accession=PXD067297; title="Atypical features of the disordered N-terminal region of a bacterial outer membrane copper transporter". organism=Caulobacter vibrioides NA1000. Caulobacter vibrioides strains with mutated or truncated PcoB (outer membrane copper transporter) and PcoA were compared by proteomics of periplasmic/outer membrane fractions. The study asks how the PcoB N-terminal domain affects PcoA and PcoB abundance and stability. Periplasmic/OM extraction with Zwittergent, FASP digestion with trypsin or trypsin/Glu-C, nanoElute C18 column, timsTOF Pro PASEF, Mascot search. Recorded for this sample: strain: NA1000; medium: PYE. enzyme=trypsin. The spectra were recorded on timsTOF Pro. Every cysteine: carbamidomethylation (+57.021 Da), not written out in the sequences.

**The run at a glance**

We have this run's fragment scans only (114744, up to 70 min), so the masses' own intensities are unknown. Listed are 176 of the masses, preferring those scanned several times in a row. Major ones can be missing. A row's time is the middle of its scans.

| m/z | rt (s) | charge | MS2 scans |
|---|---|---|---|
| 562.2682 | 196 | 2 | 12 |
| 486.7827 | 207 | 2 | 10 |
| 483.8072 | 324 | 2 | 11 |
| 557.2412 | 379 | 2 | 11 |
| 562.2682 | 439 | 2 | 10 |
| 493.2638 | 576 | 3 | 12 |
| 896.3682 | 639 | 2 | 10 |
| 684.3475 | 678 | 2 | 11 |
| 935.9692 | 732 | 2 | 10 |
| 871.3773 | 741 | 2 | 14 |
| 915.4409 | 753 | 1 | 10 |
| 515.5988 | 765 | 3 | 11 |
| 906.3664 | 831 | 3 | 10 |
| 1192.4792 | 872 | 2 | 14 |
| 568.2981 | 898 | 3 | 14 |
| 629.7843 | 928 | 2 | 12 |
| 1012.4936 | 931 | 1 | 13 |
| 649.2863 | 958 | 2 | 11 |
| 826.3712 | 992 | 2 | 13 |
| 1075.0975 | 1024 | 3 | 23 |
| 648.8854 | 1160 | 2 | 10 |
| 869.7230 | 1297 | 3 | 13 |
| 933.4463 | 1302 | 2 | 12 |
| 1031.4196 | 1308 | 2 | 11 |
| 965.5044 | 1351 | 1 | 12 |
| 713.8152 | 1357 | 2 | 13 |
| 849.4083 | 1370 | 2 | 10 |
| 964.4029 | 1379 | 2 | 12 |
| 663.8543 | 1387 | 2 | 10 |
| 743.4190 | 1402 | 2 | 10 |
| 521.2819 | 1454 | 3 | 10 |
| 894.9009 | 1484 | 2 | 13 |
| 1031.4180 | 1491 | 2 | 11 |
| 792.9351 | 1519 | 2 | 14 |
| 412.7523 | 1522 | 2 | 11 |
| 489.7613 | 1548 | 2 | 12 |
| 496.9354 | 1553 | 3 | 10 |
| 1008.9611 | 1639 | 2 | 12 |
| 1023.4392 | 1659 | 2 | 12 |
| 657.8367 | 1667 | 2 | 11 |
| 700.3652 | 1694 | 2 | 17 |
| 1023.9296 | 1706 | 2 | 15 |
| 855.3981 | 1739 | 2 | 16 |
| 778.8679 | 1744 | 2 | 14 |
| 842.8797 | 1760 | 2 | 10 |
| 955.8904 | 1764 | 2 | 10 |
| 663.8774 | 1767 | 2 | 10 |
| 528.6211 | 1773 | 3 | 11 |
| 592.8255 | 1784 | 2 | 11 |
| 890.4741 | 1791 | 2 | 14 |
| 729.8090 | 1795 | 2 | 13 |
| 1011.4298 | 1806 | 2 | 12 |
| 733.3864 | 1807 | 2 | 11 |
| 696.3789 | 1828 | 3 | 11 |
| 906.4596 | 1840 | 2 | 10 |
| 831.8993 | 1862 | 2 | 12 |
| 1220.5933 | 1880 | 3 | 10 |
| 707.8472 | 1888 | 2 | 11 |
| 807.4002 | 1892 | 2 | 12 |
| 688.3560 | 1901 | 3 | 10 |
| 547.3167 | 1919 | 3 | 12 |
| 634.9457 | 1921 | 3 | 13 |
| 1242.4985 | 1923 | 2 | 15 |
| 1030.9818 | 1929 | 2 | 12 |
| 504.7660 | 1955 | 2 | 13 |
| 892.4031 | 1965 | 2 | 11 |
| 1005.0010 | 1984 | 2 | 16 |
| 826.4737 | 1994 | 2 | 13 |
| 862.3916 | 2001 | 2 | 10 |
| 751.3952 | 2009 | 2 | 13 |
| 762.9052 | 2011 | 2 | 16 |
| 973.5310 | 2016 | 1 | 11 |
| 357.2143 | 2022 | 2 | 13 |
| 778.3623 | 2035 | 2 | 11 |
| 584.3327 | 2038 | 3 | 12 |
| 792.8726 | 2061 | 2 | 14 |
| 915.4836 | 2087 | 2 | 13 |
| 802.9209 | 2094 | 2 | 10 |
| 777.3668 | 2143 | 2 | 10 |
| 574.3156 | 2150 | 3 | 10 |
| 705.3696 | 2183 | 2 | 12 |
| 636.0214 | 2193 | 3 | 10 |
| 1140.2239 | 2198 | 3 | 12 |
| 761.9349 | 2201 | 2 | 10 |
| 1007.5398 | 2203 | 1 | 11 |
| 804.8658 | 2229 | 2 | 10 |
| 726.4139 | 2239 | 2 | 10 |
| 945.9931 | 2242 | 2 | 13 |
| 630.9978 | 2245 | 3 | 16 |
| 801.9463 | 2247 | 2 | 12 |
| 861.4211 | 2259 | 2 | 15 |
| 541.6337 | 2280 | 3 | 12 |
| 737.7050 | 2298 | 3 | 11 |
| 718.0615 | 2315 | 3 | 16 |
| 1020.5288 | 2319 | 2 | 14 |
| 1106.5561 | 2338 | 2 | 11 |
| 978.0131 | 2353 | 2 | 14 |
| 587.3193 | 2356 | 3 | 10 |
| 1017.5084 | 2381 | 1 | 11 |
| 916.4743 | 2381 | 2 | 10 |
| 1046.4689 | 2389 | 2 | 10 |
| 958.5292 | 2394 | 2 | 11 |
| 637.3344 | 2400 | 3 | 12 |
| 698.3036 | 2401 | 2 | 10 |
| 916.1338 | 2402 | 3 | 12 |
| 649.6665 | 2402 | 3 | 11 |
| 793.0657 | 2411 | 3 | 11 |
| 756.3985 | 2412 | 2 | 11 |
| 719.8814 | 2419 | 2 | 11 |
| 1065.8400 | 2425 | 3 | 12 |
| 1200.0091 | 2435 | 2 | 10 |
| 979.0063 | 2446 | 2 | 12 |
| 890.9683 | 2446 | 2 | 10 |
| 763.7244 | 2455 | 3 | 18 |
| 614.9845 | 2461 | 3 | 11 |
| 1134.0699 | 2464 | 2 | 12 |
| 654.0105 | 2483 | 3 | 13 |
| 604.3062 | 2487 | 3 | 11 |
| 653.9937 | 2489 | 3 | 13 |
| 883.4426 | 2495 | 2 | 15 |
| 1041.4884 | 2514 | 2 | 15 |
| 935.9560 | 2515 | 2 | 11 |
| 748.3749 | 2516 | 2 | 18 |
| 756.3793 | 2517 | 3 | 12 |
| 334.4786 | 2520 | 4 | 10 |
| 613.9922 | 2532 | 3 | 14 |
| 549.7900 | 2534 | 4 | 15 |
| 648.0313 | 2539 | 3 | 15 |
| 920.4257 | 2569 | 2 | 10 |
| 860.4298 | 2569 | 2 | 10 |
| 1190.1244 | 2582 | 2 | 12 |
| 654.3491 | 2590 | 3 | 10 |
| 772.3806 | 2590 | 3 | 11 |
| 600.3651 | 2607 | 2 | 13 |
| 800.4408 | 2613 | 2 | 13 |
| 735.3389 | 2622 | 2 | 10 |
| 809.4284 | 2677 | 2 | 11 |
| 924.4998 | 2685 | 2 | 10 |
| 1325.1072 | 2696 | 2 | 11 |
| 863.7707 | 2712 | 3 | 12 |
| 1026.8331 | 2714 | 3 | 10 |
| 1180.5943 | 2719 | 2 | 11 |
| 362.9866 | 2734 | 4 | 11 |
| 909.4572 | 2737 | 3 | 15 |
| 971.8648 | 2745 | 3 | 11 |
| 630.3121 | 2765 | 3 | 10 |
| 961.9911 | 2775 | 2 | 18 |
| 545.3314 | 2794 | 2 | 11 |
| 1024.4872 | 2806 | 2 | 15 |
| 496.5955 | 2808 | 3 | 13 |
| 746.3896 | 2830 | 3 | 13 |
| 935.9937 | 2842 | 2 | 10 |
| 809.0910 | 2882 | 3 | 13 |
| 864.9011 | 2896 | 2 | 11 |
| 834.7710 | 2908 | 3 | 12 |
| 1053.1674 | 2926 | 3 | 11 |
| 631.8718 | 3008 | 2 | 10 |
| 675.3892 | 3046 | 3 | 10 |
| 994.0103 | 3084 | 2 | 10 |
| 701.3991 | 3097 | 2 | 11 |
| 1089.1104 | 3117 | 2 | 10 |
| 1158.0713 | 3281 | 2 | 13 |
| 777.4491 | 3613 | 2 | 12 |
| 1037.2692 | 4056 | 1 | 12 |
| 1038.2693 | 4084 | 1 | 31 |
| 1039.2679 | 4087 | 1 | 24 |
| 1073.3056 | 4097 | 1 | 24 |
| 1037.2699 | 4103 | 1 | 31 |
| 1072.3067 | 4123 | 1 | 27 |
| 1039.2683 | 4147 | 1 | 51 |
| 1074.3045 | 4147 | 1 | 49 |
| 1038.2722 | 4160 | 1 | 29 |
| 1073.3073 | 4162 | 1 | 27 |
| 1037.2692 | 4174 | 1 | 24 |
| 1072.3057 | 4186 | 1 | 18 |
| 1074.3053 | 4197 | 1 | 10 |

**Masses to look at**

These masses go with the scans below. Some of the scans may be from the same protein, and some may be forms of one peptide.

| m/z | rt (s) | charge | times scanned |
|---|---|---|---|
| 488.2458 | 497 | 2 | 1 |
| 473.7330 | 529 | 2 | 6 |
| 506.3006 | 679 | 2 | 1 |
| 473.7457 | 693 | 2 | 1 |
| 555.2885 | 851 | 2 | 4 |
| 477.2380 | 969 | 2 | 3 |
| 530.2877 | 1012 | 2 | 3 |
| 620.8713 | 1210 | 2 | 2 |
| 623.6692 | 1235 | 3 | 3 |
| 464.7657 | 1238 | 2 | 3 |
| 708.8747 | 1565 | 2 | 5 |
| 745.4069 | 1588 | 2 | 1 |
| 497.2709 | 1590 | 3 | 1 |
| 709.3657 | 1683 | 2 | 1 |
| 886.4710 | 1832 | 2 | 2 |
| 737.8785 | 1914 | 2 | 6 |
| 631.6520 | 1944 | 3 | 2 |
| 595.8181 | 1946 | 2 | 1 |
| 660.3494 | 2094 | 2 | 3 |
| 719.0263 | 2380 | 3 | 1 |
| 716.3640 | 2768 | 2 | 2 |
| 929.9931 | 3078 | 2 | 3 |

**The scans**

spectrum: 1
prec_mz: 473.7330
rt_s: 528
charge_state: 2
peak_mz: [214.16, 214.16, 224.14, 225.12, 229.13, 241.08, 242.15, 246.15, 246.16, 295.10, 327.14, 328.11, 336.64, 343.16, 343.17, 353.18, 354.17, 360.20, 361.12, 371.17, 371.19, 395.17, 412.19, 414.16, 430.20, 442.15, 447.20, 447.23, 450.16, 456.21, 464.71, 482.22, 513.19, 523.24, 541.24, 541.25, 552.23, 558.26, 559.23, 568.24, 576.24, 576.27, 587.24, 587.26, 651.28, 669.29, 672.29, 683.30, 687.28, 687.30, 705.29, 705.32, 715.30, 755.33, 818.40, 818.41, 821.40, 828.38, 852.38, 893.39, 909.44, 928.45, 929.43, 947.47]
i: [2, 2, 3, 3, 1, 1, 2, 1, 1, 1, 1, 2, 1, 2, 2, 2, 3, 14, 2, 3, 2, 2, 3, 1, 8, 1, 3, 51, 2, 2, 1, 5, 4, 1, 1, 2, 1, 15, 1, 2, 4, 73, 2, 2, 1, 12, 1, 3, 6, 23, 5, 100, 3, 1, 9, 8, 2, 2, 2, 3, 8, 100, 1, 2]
Annotated peaks: 246.16 y2, 360.20 y3, 447.23 y4, 576.27 y5, 705.32 y6, 818.40 y7, 242.15 b2, 371.19 b3, 587.26 b5, 229.13 y2-NH3, 343.17 y3-NH3, 430.20 y4-NH3, 558.26 y5-H2O, 687.30 y6-H2O, 224.14 b2-H2O, 225.12 b2-NH3, 353.18 b3-H2O, 354.17 b3-NH3, 482.22 b4-H2O, 683.30 b6-H2O, 755.33 b7-NH3, 214.16 a2
Best candidate: QLEESNAR, 0.99
From: Type I secretion outer membrane protein rsaFb (rsaFb, A0A0H3C7S5)

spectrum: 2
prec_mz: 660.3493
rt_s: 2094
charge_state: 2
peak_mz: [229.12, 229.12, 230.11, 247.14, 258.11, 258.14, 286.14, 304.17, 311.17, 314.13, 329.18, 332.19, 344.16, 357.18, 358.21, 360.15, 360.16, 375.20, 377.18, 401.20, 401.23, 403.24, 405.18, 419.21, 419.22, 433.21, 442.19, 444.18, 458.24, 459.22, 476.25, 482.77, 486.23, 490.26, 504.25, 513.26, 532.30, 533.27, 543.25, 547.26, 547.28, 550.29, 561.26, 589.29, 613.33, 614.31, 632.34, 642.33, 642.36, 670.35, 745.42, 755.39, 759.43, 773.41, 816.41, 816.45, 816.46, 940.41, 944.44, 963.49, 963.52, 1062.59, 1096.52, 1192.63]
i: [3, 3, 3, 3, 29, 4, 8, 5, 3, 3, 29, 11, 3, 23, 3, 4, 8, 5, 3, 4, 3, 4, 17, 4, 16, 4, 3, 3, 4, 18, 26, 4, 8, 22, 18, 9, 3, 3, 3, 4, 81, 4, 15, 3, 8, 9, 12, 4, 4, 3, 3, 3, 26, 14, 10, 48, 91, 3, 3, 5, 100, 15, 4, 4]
Annotated peaks: 332.19 y4, 419.22 y5, 490.26 y6, 547.28 y7, 759.43 y9, 816.46 y10, 963.52 y11, 1062.59 y12, 258.11 b3, 357.18 b4, 504.25 b5, 561.26 b6, 773.41 b8, 642.36 y8-H2O, 486.23 b5-H2O, 543.25 b6-H2O, 642.33 b7-H2O, 230.11 a3, 329.18 a4, 476.25 a5, 533.27 a6, 745.42 a8, 229.12 int(EV), 286.14 int(GEV), 304.17 int(VFG), 403.24 int(VFGV), 433.21 int(GEVF)
Best candidate: AGEVFGVIGASGAGK, 0.99
From: Methionine import ATP-binding protein MetN (metN, Q9A502)

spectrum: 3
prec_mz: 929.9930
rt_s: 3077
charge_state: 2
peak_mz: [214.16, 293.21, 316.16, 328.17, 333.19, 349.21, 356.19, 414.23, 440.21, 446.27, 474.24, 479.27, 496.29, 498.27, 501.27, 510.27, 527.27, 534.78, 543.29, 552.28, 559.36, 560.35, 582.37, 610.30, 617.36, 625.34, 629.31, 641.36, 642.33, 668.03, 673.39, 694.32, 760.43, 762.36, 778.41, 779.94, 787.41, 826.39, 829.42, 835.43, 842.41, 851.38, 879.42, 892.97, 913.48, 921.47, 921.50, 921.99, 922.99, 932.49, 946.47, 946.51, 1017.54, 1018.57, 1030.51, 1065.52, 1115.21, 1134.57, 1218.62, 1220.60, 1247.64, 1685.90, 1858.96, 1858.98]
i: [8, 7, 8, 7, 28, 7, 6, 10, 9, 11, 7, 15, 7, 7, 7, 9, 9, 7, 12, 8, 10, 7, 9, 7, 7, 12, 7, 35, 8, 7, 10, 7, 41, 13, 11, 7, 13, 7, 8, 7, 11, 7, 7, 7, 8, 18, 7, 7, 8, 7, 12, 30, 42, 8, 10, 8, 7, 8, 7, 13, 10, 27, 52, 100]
Annotated peaks: 333.19 y3, 446.27 y4, 559.36 y5, 673.39 y6, 760.43 y7, 946.51 y8, 1017.54 y9, 1218.62 y11, 787.41 y14++, 414.23 b4, 641.36 b6, 913.48 b9, 316.16 y3-NH3, 778.41 y14-H2O++, 835.43 y15-NH3++, 921.47 precursor-NH3++, 1858.96 precursor, 356.19 int(QQV)
Best candidate: TAIQQVSNAWSNLLASR, 0.99
From: Type I secretion outer membrane protein rsaFb (rsaFb, A0A0H3C7S5)

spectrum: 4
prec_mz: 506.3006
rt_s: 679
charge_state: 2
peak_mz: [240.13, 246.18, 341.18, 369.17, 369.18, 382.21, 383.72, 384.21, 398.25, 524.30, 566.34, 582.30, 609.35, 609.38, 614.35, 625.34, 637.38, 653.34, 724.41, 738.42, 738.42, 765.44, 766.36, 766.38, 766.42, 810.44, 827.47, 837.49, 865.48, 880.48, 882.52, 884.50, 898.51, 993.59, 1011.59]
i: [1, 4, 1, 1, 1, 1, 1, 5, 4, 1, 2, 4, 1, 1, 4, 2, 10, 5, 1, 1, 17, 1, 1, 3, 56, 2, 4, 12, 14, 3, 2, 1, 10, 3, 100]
Annotated peaks: 246.18 y2, 614.35 y6, 827.47 y8, 898.51 y9, 398.25 b4, 566.34 b6, 637.38 b7, 766.42 b8, 383.72 b8++, 865.48 b9, 810.44 y8-NH3, 880.48 y9-H2O, 609.38 a7, 738.42 a8, 837.49 a9, 1011.59 precursor, 369.18 int(PAAE)
Best candidate: LAGRPAAEVK, 0.99
From: Methionine import ATP-binding protein MetN (metN, Q9A502)

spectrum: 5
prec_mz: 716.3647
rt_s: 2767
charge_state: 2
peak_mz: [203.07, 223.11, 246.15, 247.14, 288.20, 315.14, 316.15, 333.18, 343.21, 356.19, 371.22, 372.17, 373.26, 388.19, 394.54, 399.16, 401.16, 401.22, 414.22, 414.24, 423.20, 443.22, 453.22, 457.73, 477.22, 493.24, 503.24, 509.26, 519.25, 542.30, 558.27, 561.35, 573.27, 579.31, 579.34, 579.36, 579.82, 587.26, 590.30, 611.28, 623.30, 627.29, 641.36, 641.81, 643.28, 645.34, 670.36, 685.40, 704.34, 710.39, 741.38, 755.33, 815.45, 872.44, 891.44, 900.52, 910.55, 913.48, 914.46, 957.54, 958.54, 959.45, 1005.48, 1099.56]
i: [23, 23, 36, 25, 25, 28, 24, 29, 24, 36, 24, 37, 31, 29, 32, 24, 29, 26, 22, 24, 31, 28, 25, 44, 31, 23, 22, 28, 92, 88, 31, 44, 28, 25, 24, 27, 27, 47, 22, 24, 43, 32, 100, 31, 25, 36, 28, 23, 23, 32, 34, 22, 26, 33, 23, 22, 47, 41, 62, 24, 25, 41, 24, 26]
Compared with scan 3, the neutral mass is about 427.26 Da lighter. Recurring here: that scan's b4, b6 and b9. Shifted by that mass: that scan's y7 to 333.18 (y3 here), y8 to 519.25 (y4 here), y9 to 590.30 (y5 here).
Annotated peaks: 246.15 y2, 333.18 y3, 519.25 y4, 590.30 y5, 704.34 y6, 414.24 b4, 542.30 b5, 641.36 b6, 913.48 b9, 1099.56 b10, 316.15 y3-NH3, 573.27 y5-NH3, 872.44 y8-H2O, 710.39 b7-H2O, 356.19 int(QQV), 372.17 int(NAW)
Best candidate: TAIQQVSNAWSNL, 0.99
From: Type I secretion outer membrane protein rsaFb (rsaFb, A0A0H3C7S5)

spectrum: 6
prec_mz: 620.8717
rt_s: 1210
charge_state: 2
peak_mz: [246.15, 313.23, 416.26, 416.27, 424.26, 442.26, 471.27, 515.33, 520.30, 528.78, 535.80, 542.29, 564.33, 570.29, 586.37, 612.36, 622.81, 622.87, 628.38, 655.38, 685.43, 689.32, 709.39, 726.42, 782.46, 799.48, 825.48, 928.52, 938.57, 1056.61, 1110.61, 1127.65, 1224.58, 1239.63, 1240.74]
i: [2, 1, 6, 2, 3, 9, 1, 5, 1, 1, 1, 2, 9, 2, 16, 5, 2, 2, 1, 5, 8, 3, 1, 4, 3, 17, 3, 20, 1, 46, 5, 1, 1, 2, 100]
Annotated peaks: 416.26 y3, 515.33 y4, 586.37 y5, 685.43 y6, 799.48 y7, 928.52 y8, 1056.61 y9, 1127.65 y10, 564.33 y10++, 313.23 b3, 442.26 b4, 655.38 b6, 726.42 b7, 825.48 b8, 938.57 b9, 782.46 y7-NH3, 520.30 y9-NH3++, 424.26 b4-H2O, 709.39 b7-NH3, 612.36 precursor-NH3++, 1240.74 precursor
Best candidate: IAKENVAVLQR, 0.99
From: Type I secretion outer membrane protein rsaFb (rsaFb, A0A0H3C7S5)

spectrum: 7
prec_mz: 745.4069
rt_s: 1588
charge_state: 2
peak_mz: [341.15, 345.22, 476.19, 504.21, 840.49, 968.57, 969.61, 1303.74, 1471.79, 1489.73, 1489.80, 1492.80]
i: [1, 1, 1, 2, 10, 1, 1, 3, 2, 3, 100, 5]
Annotated peaks: 345.22 y3, 840.49 y8, 968.57 y9, 1303.74 y12, 341.15 b4-H2O, 504.21 b5-H2O, 1489.80 precursor
Best candidate: GEATYKPVLGEVAR, 0.90
From: Methionine import ATP-binding protein MetN (metN, Q9A502)

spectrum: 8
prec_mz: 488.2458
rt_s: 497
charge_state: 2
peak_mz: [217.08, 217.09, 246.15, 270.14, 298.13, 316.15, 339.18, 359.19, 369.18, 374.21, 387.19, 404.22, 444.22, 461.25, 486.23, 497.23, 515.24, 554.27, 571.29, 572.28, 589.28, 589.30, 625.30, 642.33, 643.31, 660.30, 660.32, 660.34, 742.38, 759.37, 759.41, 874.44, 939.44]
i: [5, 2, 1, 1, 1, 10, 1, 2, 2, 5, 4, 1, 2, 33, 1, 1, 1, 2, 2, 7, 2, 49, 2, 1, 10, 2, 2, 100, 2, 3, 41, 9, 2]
Annotated peaks: 246.15 y2, 374.21 y3, 461.25 y4, 589.30 y5, 660.34 y6, 759.41 y7, 874.44 y8, 217.08 b2, 316.15 b3, 387.19 b4, 515.24 b5, 444.22 y4-NH3, 571.29 y5-H2O, 572.28 y5-NH3, 642.33 y6-H2O, 643.31 y6-NH3, 742.38 y7-NH3, 369.18 b4-H2O, 497.23 b5-H2O, 359.19 a4
Best candidate: TDVAQSQAR, 0.99
From: Type I secretion outer membrane protein rsaFb (rsaFb, A0A0H3C7S5)

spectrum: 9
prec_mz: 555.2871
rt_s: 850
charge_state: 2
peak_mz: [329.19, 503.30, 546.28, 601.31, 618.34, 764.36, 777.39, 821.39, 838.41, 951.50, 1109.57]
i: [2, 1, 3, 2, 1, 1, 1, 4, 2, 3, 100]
Annotated peaks: 503.30 y4, 618.34 y5, 838.41 y7, 951.50 y8, 329.19 b4, 601.31 y5-NH3, 764.36 y6-NH3, 821.39 y7-NH3, 546.28 precursor-H2O++, 1109.57 precursor
Best candidate: ASLGYDATRR, 0.99
From: Type I secretion outer membrane protein rsaFb (rsaFb, A0A0H3C7S5)

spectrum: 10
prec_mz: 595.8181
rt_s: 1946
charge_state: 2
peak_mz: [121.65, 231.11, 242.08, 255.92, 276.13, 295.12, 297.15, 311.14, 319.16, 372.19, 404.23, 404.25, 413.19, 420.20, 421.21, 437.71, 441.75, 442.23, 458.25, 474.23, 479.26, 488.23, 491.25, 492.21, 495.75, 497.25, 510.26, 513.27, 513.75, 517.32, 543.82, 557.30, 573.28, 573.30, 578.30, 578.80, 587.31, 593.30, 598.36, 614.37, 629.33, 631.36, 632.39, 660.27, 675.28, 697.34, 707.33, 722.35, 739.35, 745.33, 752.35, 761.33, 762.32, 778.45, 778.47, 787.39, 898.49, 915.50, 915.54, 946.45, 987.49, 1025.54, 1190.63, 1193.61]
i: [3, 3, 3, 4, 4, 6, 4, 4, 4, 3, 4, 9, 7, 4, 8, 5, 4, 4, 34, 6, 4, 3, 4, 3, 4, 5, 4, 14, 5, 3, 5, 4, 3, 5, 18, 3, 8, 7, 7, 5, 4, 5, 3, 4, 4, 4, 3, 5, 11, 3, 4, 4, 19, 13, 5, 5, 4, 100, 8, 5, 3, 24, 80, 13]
Annotated peaks: 404.25 y4, 631.36 y6, 778.45 y7, 915.50 y8, 458.25 y8++, 276.13 b2, 413.19 b3, 787.39 b6, 987.49 b8, 1025.54 y9-H2O, 513.27 y9-H2O++, 442.23 b7-NH3++, 513.75 b9-H2O++
Best candidate: FQHFNLLSGK, 0.25; alternatively something unlisted, 0.75
From: Methionine import ATP-binding protein MetN (metN, Q9A502), if the peptide is right

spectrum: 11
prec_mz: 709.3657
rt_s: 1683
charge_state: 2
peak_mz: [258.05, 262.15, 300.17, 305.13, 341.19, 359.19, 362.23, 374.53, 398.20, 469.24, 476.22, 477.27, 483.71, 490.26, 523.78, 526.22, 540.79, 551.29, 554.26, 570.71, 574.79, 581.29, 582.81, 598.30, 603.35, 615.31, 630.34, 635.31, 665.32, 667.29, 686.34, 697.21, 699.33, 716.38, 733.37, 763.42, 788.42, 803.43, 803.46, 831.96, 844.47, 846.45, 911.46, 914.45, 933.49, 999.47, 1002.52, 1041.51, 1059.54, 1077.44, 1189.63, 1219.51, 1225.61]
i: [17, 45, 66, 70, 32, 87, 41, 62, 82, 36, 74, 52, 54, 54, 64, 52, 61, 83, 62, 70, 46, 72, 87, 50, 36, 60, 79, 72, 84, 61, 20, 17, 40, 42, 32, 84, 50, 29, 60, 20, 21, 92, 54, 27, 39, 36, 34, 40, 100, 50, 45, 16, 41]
Annotated peaks: 262.15 y2, 490.26 y4, 603.35 y5, 803.43 y7, 1002.52 y9, 1059.54 y10, 630.34 y12++, 359.19 b4, 615.31 b7, 686.34 b8, 914.45 y8-NH3, 341.19 b4-H2O, 398.20 b5-H2O, 469.24 b6-H2O, 911.46 b10-NH3, 1225.61 b13-H2O
Best candidate: ASLSGAQAQ(+0.98)LEVSR, 0.99
From: Type I secretion outer membrane protein rsaFb (rsaFb, A0A0H3C7S5)

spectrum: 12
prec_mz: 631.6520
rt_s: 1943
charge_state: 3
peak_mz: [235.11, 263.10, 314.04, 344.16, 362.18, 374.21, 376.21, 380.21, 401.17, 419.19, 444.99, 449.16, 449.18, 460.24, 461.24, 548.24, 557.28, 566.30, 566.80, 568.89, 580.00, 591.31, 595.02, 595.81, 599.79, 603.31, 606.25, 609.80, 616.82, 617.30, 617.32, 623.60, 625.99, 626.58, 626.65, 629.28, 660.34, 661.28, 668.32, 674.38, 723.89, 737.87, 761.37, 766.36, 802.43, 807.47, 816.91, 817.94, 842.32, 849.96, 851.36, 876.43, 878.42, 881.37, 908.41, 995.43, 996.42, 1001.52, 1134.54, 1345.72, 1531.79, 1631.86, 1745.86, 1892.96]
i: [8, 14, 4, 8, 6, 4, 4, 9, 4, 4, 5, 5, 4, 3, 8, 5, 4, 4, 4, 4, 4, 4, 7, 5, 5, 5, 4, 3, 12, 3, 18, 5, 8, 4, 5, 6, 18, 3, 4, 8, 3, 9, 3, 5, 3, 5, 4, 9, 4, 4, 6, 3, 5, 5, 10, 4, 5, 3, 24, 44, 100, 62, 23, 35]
Against scan 8, this peptide measures about 917.46 Da heavier. The peaks in common include that scan's y3, y4 and y6. Shifted by that mass: that scan's b2 to 1134.54 (b10 here).
Annotated peaks: 374.21 y3, 461.24 y4, 660.34 y6, 380.21 y7++, 566.30 y10++, 616.82 y11++, 1345.72 y12, 1531.79 y14, 1745.86 y16, 263.10 b2, 419.19 b4, 548.24 b5, 1134.54 b10, 557.28 y10-H2O++, 344.16 b3-H2O, 1001.52 b9-H2O, 235.11 a2, 566.80 y10++ isotope, 617.32 y11++ isotope
Best candidate: FDVGEITRTDVAQSQAR, 0.99
From: Type I secretion outer membrane protein rsaFb (rsaFb, A0A0H3C7S5)

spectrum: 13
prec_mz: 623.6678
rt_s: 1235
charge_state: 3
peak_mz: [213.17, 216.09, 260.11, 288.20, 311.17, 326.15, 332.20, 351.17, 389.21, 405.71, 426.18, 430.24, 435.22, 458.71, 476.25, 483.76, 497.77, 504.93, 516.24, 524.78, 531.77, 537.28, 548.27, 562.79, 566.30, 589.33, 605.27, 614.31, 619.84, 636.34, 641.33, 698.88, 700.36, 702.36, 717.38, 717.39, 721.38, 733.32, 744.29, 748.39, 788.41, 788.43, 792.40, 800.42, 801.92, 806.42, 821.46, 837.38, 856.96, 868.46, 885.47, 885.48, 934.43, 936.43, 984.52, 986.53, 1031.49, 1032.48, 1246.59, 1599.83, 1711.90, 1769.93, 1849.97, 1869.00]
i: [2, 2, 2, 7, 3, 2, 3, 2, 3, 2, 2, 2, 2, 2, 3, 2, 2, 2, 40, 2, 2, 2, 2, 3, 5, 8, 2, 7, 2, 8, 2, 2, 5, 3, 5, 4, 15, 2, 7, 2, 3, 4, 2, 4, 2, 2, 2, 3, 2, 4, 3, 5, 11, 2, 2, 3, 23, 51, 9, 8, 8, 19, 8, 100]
Annotated peaks: 332.20 y3, 389.21 y4, 476.25 y5, 589.33 y6, 717.39 y7, 788.43 y8, 885.48 y9, 524.78 y10++, 721.38 y14++, 1599.83 y16, 800.42 y16++, 856.96 y17++, 1769.93 y18, 885.47 y18++, 636.34 b7, 821.46 b9, 984.52 b10, 700.36 y7-NH3, 868.46 y9-NH3, 748.39 y15-NH3++, 483.76 b10-H2O++, 1869.00 precursor
Best candidate: VGLSAHAGKYPAQLSGGQK, 0.99
From: Methionine import ATP-binding protein MetN (metN, Q9A502)

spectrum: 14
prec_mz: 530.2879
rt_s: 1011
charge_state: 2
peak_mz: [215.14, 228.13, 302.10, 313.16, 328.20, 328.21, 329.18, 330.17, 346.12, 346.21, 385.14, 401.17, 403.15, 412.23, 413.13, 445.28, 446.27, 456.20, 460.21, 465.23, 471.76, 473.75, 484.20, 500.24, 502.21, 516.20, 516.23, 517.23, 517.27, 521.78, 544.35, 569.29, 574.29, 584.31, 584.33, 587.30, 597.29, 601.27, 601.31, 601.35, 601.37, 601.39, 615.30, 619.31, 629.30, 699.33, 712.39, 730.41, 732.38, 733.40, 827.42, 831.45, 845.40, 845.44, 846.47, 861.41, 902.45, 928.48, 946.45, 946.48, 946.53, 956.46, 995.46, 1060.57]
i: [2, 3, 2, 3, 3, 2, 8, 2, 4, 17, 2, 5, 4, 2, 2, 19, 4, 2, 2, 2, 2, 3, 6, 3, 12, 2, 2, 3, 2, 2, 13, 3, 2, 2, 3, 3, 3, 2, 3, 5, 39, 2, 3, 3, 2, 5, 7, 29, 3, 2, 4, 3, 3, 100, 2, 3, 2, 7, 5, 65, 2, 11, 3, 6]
Annotated peaks: 346.21 y3, 445.28 y4, 544.35 y5, 601.37 y6, 730.41 y7, 845.44 y8, 946.48 y9, 473.75 y9++, 215.14 b2, 330.17 b3, 516.23 b5, 615.30 b6, 328.20 y3-H2O, 329.18 y3-NH3, 584.33 y6-NH3, 712.39 y7-H2O, 827.42 y8-H2O, 928.48 y9-H2O, 465.23 y9-NH3++, 597.29 b6-H2O, 587.30 a6, 521.78 precursor-NH3++, 228.13 int(VQ), 302.10 int(DEG), 346.12 int(TDE), 401.17 int(DEGV), 403.15 int(TDEG)
Best candidate: ITDEGVVQAK, 0.99
From: Type I secretion outer membrane protein rsaFb (rsaFb, A0A0H3C7S5)

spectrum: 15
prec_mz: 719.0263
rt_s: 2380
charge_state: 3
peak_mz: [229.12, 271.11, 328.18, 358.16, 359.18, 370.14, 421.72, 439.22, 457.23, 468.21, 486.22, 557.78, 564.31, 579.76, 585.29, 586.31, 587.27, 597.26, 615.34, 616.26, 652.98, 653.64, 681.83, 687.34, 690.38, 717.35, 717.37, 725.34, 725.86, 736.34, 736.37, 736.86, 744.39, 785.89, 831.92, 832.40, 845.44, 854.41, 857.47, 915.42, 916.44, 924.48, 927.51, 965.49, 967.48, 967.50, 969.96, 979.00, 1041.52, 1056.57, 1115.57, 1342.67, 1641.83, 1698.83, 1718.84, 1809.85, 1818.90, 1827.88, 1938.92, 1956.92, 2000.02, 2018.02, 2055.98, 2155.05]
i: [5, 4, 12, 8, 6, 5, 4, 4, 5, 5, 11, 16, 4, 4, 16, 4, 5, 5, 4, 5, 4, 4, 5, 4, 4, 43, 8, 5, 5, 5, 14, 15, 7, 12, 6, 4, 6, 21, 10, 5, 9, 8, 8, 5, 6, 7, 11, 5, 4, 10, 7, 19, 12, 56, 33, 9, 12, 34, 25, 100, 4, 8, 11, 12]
Annotated peaks: 717.35 y7, 359.18 y7++, 854.41 y8, 967.50 y9, 557.78 y10++, 1342.67 y12, 736.37 y13++, 785.89 y14++, 1641.83 y15, 1698.83 y16, 1827.88 y17, 1956.92 y18, 652.98 y18+++, 2055.98 y19, 328.18 b3, 457.23 b4, 585.29 b6, 1041.52 b10, 1809.85 y17-H2O, 1938.92 y18-H2O, 969.96 y18-H2O++, 439.22 b4-H2O, 2155.05 precursor, 229.12 int(VE), 736.86 y13++ isotope
Best candidate: VVEEGAVEEVFLHPASDTAR, 0.99
From: Methionine import ATP-binding protein MetN (metN, Q9A502)
Looks chimeric with: KVTTNAEIAQVGTISANGDKEVGEMIAK (4+, m/z 719.38): 615.34 b6, 744.39 b7, 857.47 b8, 1056.57 b10, 2018.02 y20

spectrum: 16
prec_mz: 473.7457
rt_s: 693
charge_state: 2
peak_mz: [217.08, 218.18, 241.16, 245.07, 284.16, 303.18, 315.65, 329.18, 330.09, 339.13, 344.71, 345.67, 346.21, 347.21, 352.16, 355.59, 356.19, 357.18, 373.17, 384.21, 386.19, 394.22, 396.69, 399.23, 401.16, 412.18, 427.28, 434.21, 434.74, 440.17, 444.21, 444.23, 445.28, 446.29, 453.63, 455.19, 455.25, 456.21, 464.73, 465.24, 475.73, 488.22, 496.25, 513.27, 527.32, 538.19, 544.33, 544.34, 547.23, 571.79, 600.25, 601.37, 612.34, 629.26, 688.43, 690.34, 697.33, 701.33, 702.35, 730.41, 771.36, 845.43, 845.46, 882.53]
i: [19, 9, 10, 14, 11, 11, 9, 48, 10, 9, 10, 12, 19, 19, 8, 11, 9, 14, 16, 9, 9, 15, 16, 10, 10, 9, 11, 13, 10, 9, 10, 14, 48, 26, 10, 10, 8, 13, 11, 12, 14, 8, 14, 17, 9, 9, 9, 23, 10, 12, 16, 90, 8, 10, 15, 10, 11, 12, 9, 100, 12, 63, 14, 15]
Relative to scan 14, this peptide measures about 113.08 Da lighter. The peaks in common include that scan's y3, y4, y5, y6, y7 and y8. Shifted by that mass: scan 14's b3 to 217.08 (b2 here).
Annotated peaks: 346.21 y3, 445.28 y4, 544.34 y5, 601.37 y6, 730.41 y7, 845.43 y8, 217.08 b2, 329.18 y3-NH3, 527.32 y5-NH3, 465.24 precursor-NH3++
Best candidate: TDEGVVQAK, 0.99
From: Type I secretion outer membrane protein rsaFb (rsaFb, A0A0H3C7S5)

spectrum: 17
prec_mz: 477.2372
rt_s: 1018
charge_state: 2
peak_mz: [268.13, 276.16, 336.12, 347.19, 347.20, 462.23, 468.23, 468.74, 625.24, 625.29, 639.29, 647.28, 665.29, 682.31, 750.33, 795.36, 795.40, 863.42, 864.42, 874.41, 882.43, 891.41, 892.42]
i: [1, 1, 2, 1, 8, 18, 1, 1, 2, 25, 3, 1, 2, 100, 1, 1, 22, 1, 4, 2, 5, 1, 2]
Relative to scan 9, this peptide measures about 156.10 Da lighter. Moved by the same mass: that scan's y4 to 347.20 (y3 here), y5 to 462.23 (y4 here), y7 to 682.31 (y6 here), y8 to 795.40 (y7 here).
Annotated peaks: 347.20 y3, 462.23 y4, 625.29 y5, 682.31 y6, 795.40 y7, 882.43 y8, 665.29 y6-NH3, 864.42 y8-H2O, 468.23 precursor-H2O++, 336.12 int(GYD), 468.74 precursor-H2O++ isotope
Best candidate: ASLGYDATR, 0.99
From: Type I secretion outer membrane protein rsaFb (rsaFb, A0A0H3C7S5)

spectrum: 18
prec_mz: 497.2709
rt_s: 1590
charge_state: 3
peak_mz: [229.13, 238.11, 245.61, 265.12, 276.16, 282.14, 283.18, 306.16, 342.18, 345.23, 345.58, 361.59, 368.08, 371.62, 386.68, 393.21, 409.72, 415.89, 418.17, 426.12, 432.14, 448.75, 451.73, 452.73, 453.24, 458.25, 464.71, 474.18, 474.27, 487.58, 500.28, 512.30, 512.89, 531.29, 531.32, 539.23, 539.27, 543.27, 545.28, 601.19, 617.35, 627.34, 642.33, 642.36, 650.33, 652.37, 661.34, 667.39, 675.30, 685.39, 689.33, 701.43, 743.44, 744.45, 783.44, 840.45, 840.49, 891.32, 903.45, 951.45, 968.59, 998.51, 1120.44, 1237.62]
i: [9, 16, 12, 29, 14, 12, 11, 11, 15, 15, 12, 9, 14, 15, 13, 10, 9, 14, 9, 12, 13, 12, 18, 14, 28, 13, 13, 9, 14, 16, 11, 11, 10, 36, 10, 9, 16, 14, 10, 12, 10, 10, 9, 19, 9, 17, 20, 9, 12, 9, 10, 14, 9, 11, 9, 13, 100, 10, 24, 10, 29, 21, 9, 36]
The same neutral mass as scan 7, in a different charge state and at about the same time. Recurring here: that scan's y3, y8 and y9.
Annotated peaks: 345.23 y3, 474.27 y4, 531.29 y5, 743.44 y7, 840.49 y8, 968.59 y9, 652.37 y12++, 229.13 y2-NH3, 627.34 y6-NH3, 393.21 int(TYK)
Best candidate: GEATYKPVLGEVAR, 0.99
From: Methionine import ATP-binding protein MetN (metN, Q9A502)

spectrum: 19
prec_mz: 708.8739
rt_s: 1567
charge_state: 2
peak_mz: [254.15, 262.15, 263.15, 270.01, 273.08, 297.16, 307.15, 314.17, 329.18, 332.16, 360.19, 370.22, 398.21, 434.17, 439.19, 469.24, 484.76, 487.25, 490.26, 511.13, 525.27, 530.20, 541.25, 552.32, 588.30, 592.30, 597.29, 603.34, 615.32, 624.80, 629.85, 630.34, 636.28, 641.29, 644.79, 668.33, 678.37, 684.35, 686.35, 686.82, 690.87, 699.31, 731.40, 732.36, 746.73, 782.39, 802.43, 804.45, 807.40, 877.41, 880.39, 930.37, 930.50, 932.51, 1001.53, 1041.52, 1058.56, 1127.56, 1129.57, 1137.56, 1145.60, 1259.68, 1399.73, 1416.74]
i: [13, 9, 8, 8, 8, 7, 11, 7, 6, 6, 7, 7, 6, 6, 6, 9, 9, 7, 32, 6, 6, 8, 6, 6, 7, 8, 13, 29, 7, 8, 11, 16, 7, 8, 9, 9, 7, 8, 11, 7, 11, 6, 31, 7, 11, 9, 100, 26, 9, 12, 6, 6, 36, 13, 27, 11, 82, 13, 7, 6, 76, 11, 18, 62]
Relative to scan 11, the neutral mass is about 0.98 Da lighter. The peaks in common include that scan's b7, b8, y2, y4 and y5. Shifted by that mass, divided by the ion's charge: that scan's y7 to 802.43, y9 to 1001.53, y10 to 1058.56, y12++ to 629.85.
Annotated peaks: 262.15 y2, 490.26 y4, 603.34 y5, 731.40 y6, 802.43 y7, 930.50 y8, 1001.53 y9, 1058.56 y10, 1145.60 y11, 629.85 y12++, 487.25 b6, 615.32 b7, 686.35 b8, 1041.52 y10-NH3, 1127.56 y11-H2O, 254.15 b3-H2O, 469.24 b6-H2O, 597.29 b7-H2O, 668.33 b8-H2O, 1416.74 precursor, 329.18 int(LSGA)
Best candidate: ASLSGAQAQLEVSR, 0.99
From: Type I secretion outer membrane protein rsaFb (rsaFb, A0A0H3C7S5)

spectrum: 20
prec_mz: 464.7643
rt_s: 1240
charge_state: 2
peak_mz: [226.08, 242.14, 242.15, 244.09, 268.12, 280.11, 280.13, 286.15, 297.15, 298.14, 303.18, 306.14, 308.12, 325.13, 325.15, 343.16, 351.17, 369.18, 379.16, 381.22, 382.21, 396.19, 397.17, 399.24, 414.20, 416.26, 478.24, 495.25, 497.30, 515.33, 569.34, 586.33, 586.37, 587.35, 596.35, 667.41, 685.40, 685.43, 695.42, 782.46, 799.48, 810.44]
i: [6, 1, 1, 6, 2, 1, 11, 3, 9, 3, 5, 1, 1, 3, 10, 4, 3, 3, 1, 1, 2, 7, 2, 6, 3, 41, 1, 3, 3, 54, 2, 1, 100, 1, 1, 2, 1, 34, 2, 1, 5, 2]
Compared with scan 6, the neutral mass is about 312.21 Da lighter. The peaks in common include scan 6's y3, y4, y5, y6 and y7. Moved by the same mass: scan 6's b6 to 343.16 (b3 here), b7 to 414.20 (b4 here).
Annotated peaks: 303.18 y2, 416.26 y3, 515.33 y4, 586.37 y5, 685.43 y6, 799.48 y7, 244.09 b2, 343.16 b3, 414.20 b4, 286.15 y2-NH3, 399.24 y3-NH3, 569.34 y5-NH3, 782.46 y7-NH3, 226.08 b2-H2O, 325.15 b3-H2O, 396.19 b4-H2O, 397.17 b4-NH3, 242.15 int(LQ)
Best candidate: ENVAVLQR, 0.99
From: Type I secretion outer membrane protein rsaFb (rsaFb, A0A0H3C7S5)

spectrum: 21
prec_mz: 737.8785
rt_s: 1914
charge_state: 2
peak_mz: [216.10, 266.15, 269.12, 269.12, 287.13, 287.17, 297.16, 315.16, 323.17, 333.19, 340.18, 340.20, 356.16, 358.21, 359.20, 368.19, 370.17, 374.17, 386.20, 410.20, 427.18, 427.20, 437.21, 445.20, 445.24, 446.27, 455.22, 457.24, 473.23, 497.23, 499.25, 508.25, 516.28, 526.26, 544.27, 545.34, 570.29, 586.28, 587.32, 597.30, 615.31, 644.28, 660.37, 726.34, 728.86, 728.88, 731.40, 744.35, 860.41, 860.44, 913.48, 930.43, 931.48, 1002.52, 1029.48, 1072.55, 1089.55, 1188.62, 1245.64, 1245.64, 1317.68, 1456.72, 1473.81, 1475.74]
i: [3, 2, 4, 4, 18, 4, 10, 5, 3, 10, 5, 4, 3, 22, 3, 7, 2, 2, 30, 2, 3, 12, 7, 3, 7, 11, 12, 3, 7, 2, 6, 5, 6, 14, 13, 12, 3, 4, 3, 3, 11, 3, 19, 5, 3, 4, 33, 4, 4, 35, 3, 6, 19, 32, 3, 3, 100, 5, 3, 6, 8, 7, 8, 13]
Annotated peaks: 333.19 y3, 446.27 y4, 545.34 y5, 660.37 y6, 731.40 y7, 860.44 y8, 931.48 y9, 1002.52 y10, 1089.55 y11, 1188.62 y12, 1245.64 y13, 287.13 b4, 386.20 b5, 473.23 b6, 544.27 b7, 615.31 b8, 744.35 b9, 1029.48 b12, 913.48 y9-H2O, 457.24 y9-H2O++, 269.12 b4-H2O, 368.19 b5-H2O, 455.22 b6-H2O, 526.26 b7-H2O, 597.30 b8-H2O, 726.34 b9-H2O, 358.21 a5, 445.24 a6, 516.28 a7, 587.32 a8, 216.10 int(SAG), 315.16 int(SAGV)
Best candidate: ASAGVSAAEADVLSAR, 0.99
From: Type I secretion outer membrane protein rsaFb (rsaFb, A0A0H3C7S5)

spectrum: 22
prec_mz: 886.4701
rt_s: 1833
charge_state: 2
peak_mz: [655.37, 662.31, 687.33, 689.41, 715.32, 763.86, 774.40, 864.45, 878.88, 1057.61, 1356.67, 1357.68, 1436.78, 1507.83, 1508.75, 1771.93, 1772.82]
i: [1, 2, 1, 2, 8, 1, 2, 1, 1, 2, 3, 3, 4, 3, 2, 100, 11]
Annotated peaks: 689.41 y7, 1057.61 y11, 1436.78 y15, 1507.83 y16, 715.32 b7, 1508.75 b16-H2O, 1771.93 precursor
Best candidate: TYAQGGHPALSGVSLSVK, 0.60; alternatively something unlisted, 0.40
From: Methionine import ATP-binding protein MetN (metN, Q9A502), if the peptide is right

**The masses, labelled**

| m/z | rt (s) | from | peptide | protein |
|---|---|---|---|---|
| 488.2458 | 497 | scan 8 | TDVAQSQAR | rsaFb |
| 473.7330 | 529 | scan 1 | QLEESNAR | rsaFb |
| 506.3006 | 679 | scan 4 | LAGRPAAEVK | metN |
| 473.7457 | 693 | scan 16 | TDEGVVQAK | rsaFb |
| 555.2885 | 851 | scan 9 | ASLGYDATRR | rsaFb |
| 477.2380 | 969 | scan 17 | ASLGYDATR | rsaFb |
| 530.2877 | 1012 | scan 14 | ITDEGVVQAK | rsaFb |
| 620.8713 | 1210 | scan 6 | IAKENVAVLQR | rsaFb |
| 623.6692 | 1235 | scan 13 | VGLSAHAGKYPAQLSGGQK | metN |
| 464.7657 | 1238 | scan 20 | ENVAVLQR | rsaFb |
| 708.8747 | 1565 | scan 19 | ASLSGAQAQLEVSR | rsaFb |
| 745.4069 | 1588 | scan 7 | GEATYKPVLGEVAR | metN |
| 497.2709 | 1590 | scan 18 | GEATYKPVLGEVAR | metN |
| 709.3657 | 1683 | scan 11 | ASLSGAQAQ(+0.98)LEVSR | rsaFb |
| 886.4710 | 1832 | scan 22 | TYAQGGHPALSGVSLSVK (uncertain) | metN, if the peptide is right |
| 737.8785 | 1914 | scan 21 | ASAGVSAAEADVLSAR | rsaFb |
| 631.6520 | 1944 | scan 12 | FDVGEITRTDVAQSQAR | rsaFb |
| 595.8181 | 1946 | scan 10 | FQHFNLLSGK (only a guess) | metN, if the peptide is right |
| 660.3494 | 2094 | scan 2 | AGEVFGVIGASGAGK | metN |
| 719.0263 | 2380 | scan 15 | VVEEGAVEEVFLHPASDTAR | metN |
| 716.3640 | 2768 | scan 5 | TAIQQVSNAWSNL | rsaFb |
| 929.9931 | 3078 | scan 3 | TAIQQVSNAWSNLLASR | rsaFb |

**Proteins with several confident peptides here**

- Scans 1, 3, 5, 6, 8, 9, 11, 12, 14, 16, 17, 19, 20 and 21: 13 peptides of Type I secretion outer membrane protein rsaFb (rsaFb, A0A0H3C7S5). These scans cover residues 56-65, 113-128, 158-193, 199-212, 283-292 and 346-362 of its 483 residues.
- Scans 2, 4, 7, 13, 15 and 18: 5 peptides of Methionine import ATP-binding protein MetN (metN, Q9A502). These scans cover residues 28-42, 107-116, 126-144, 217-236 and 263-276 of its 332 residues. Scans 10 and 22 may belong here too.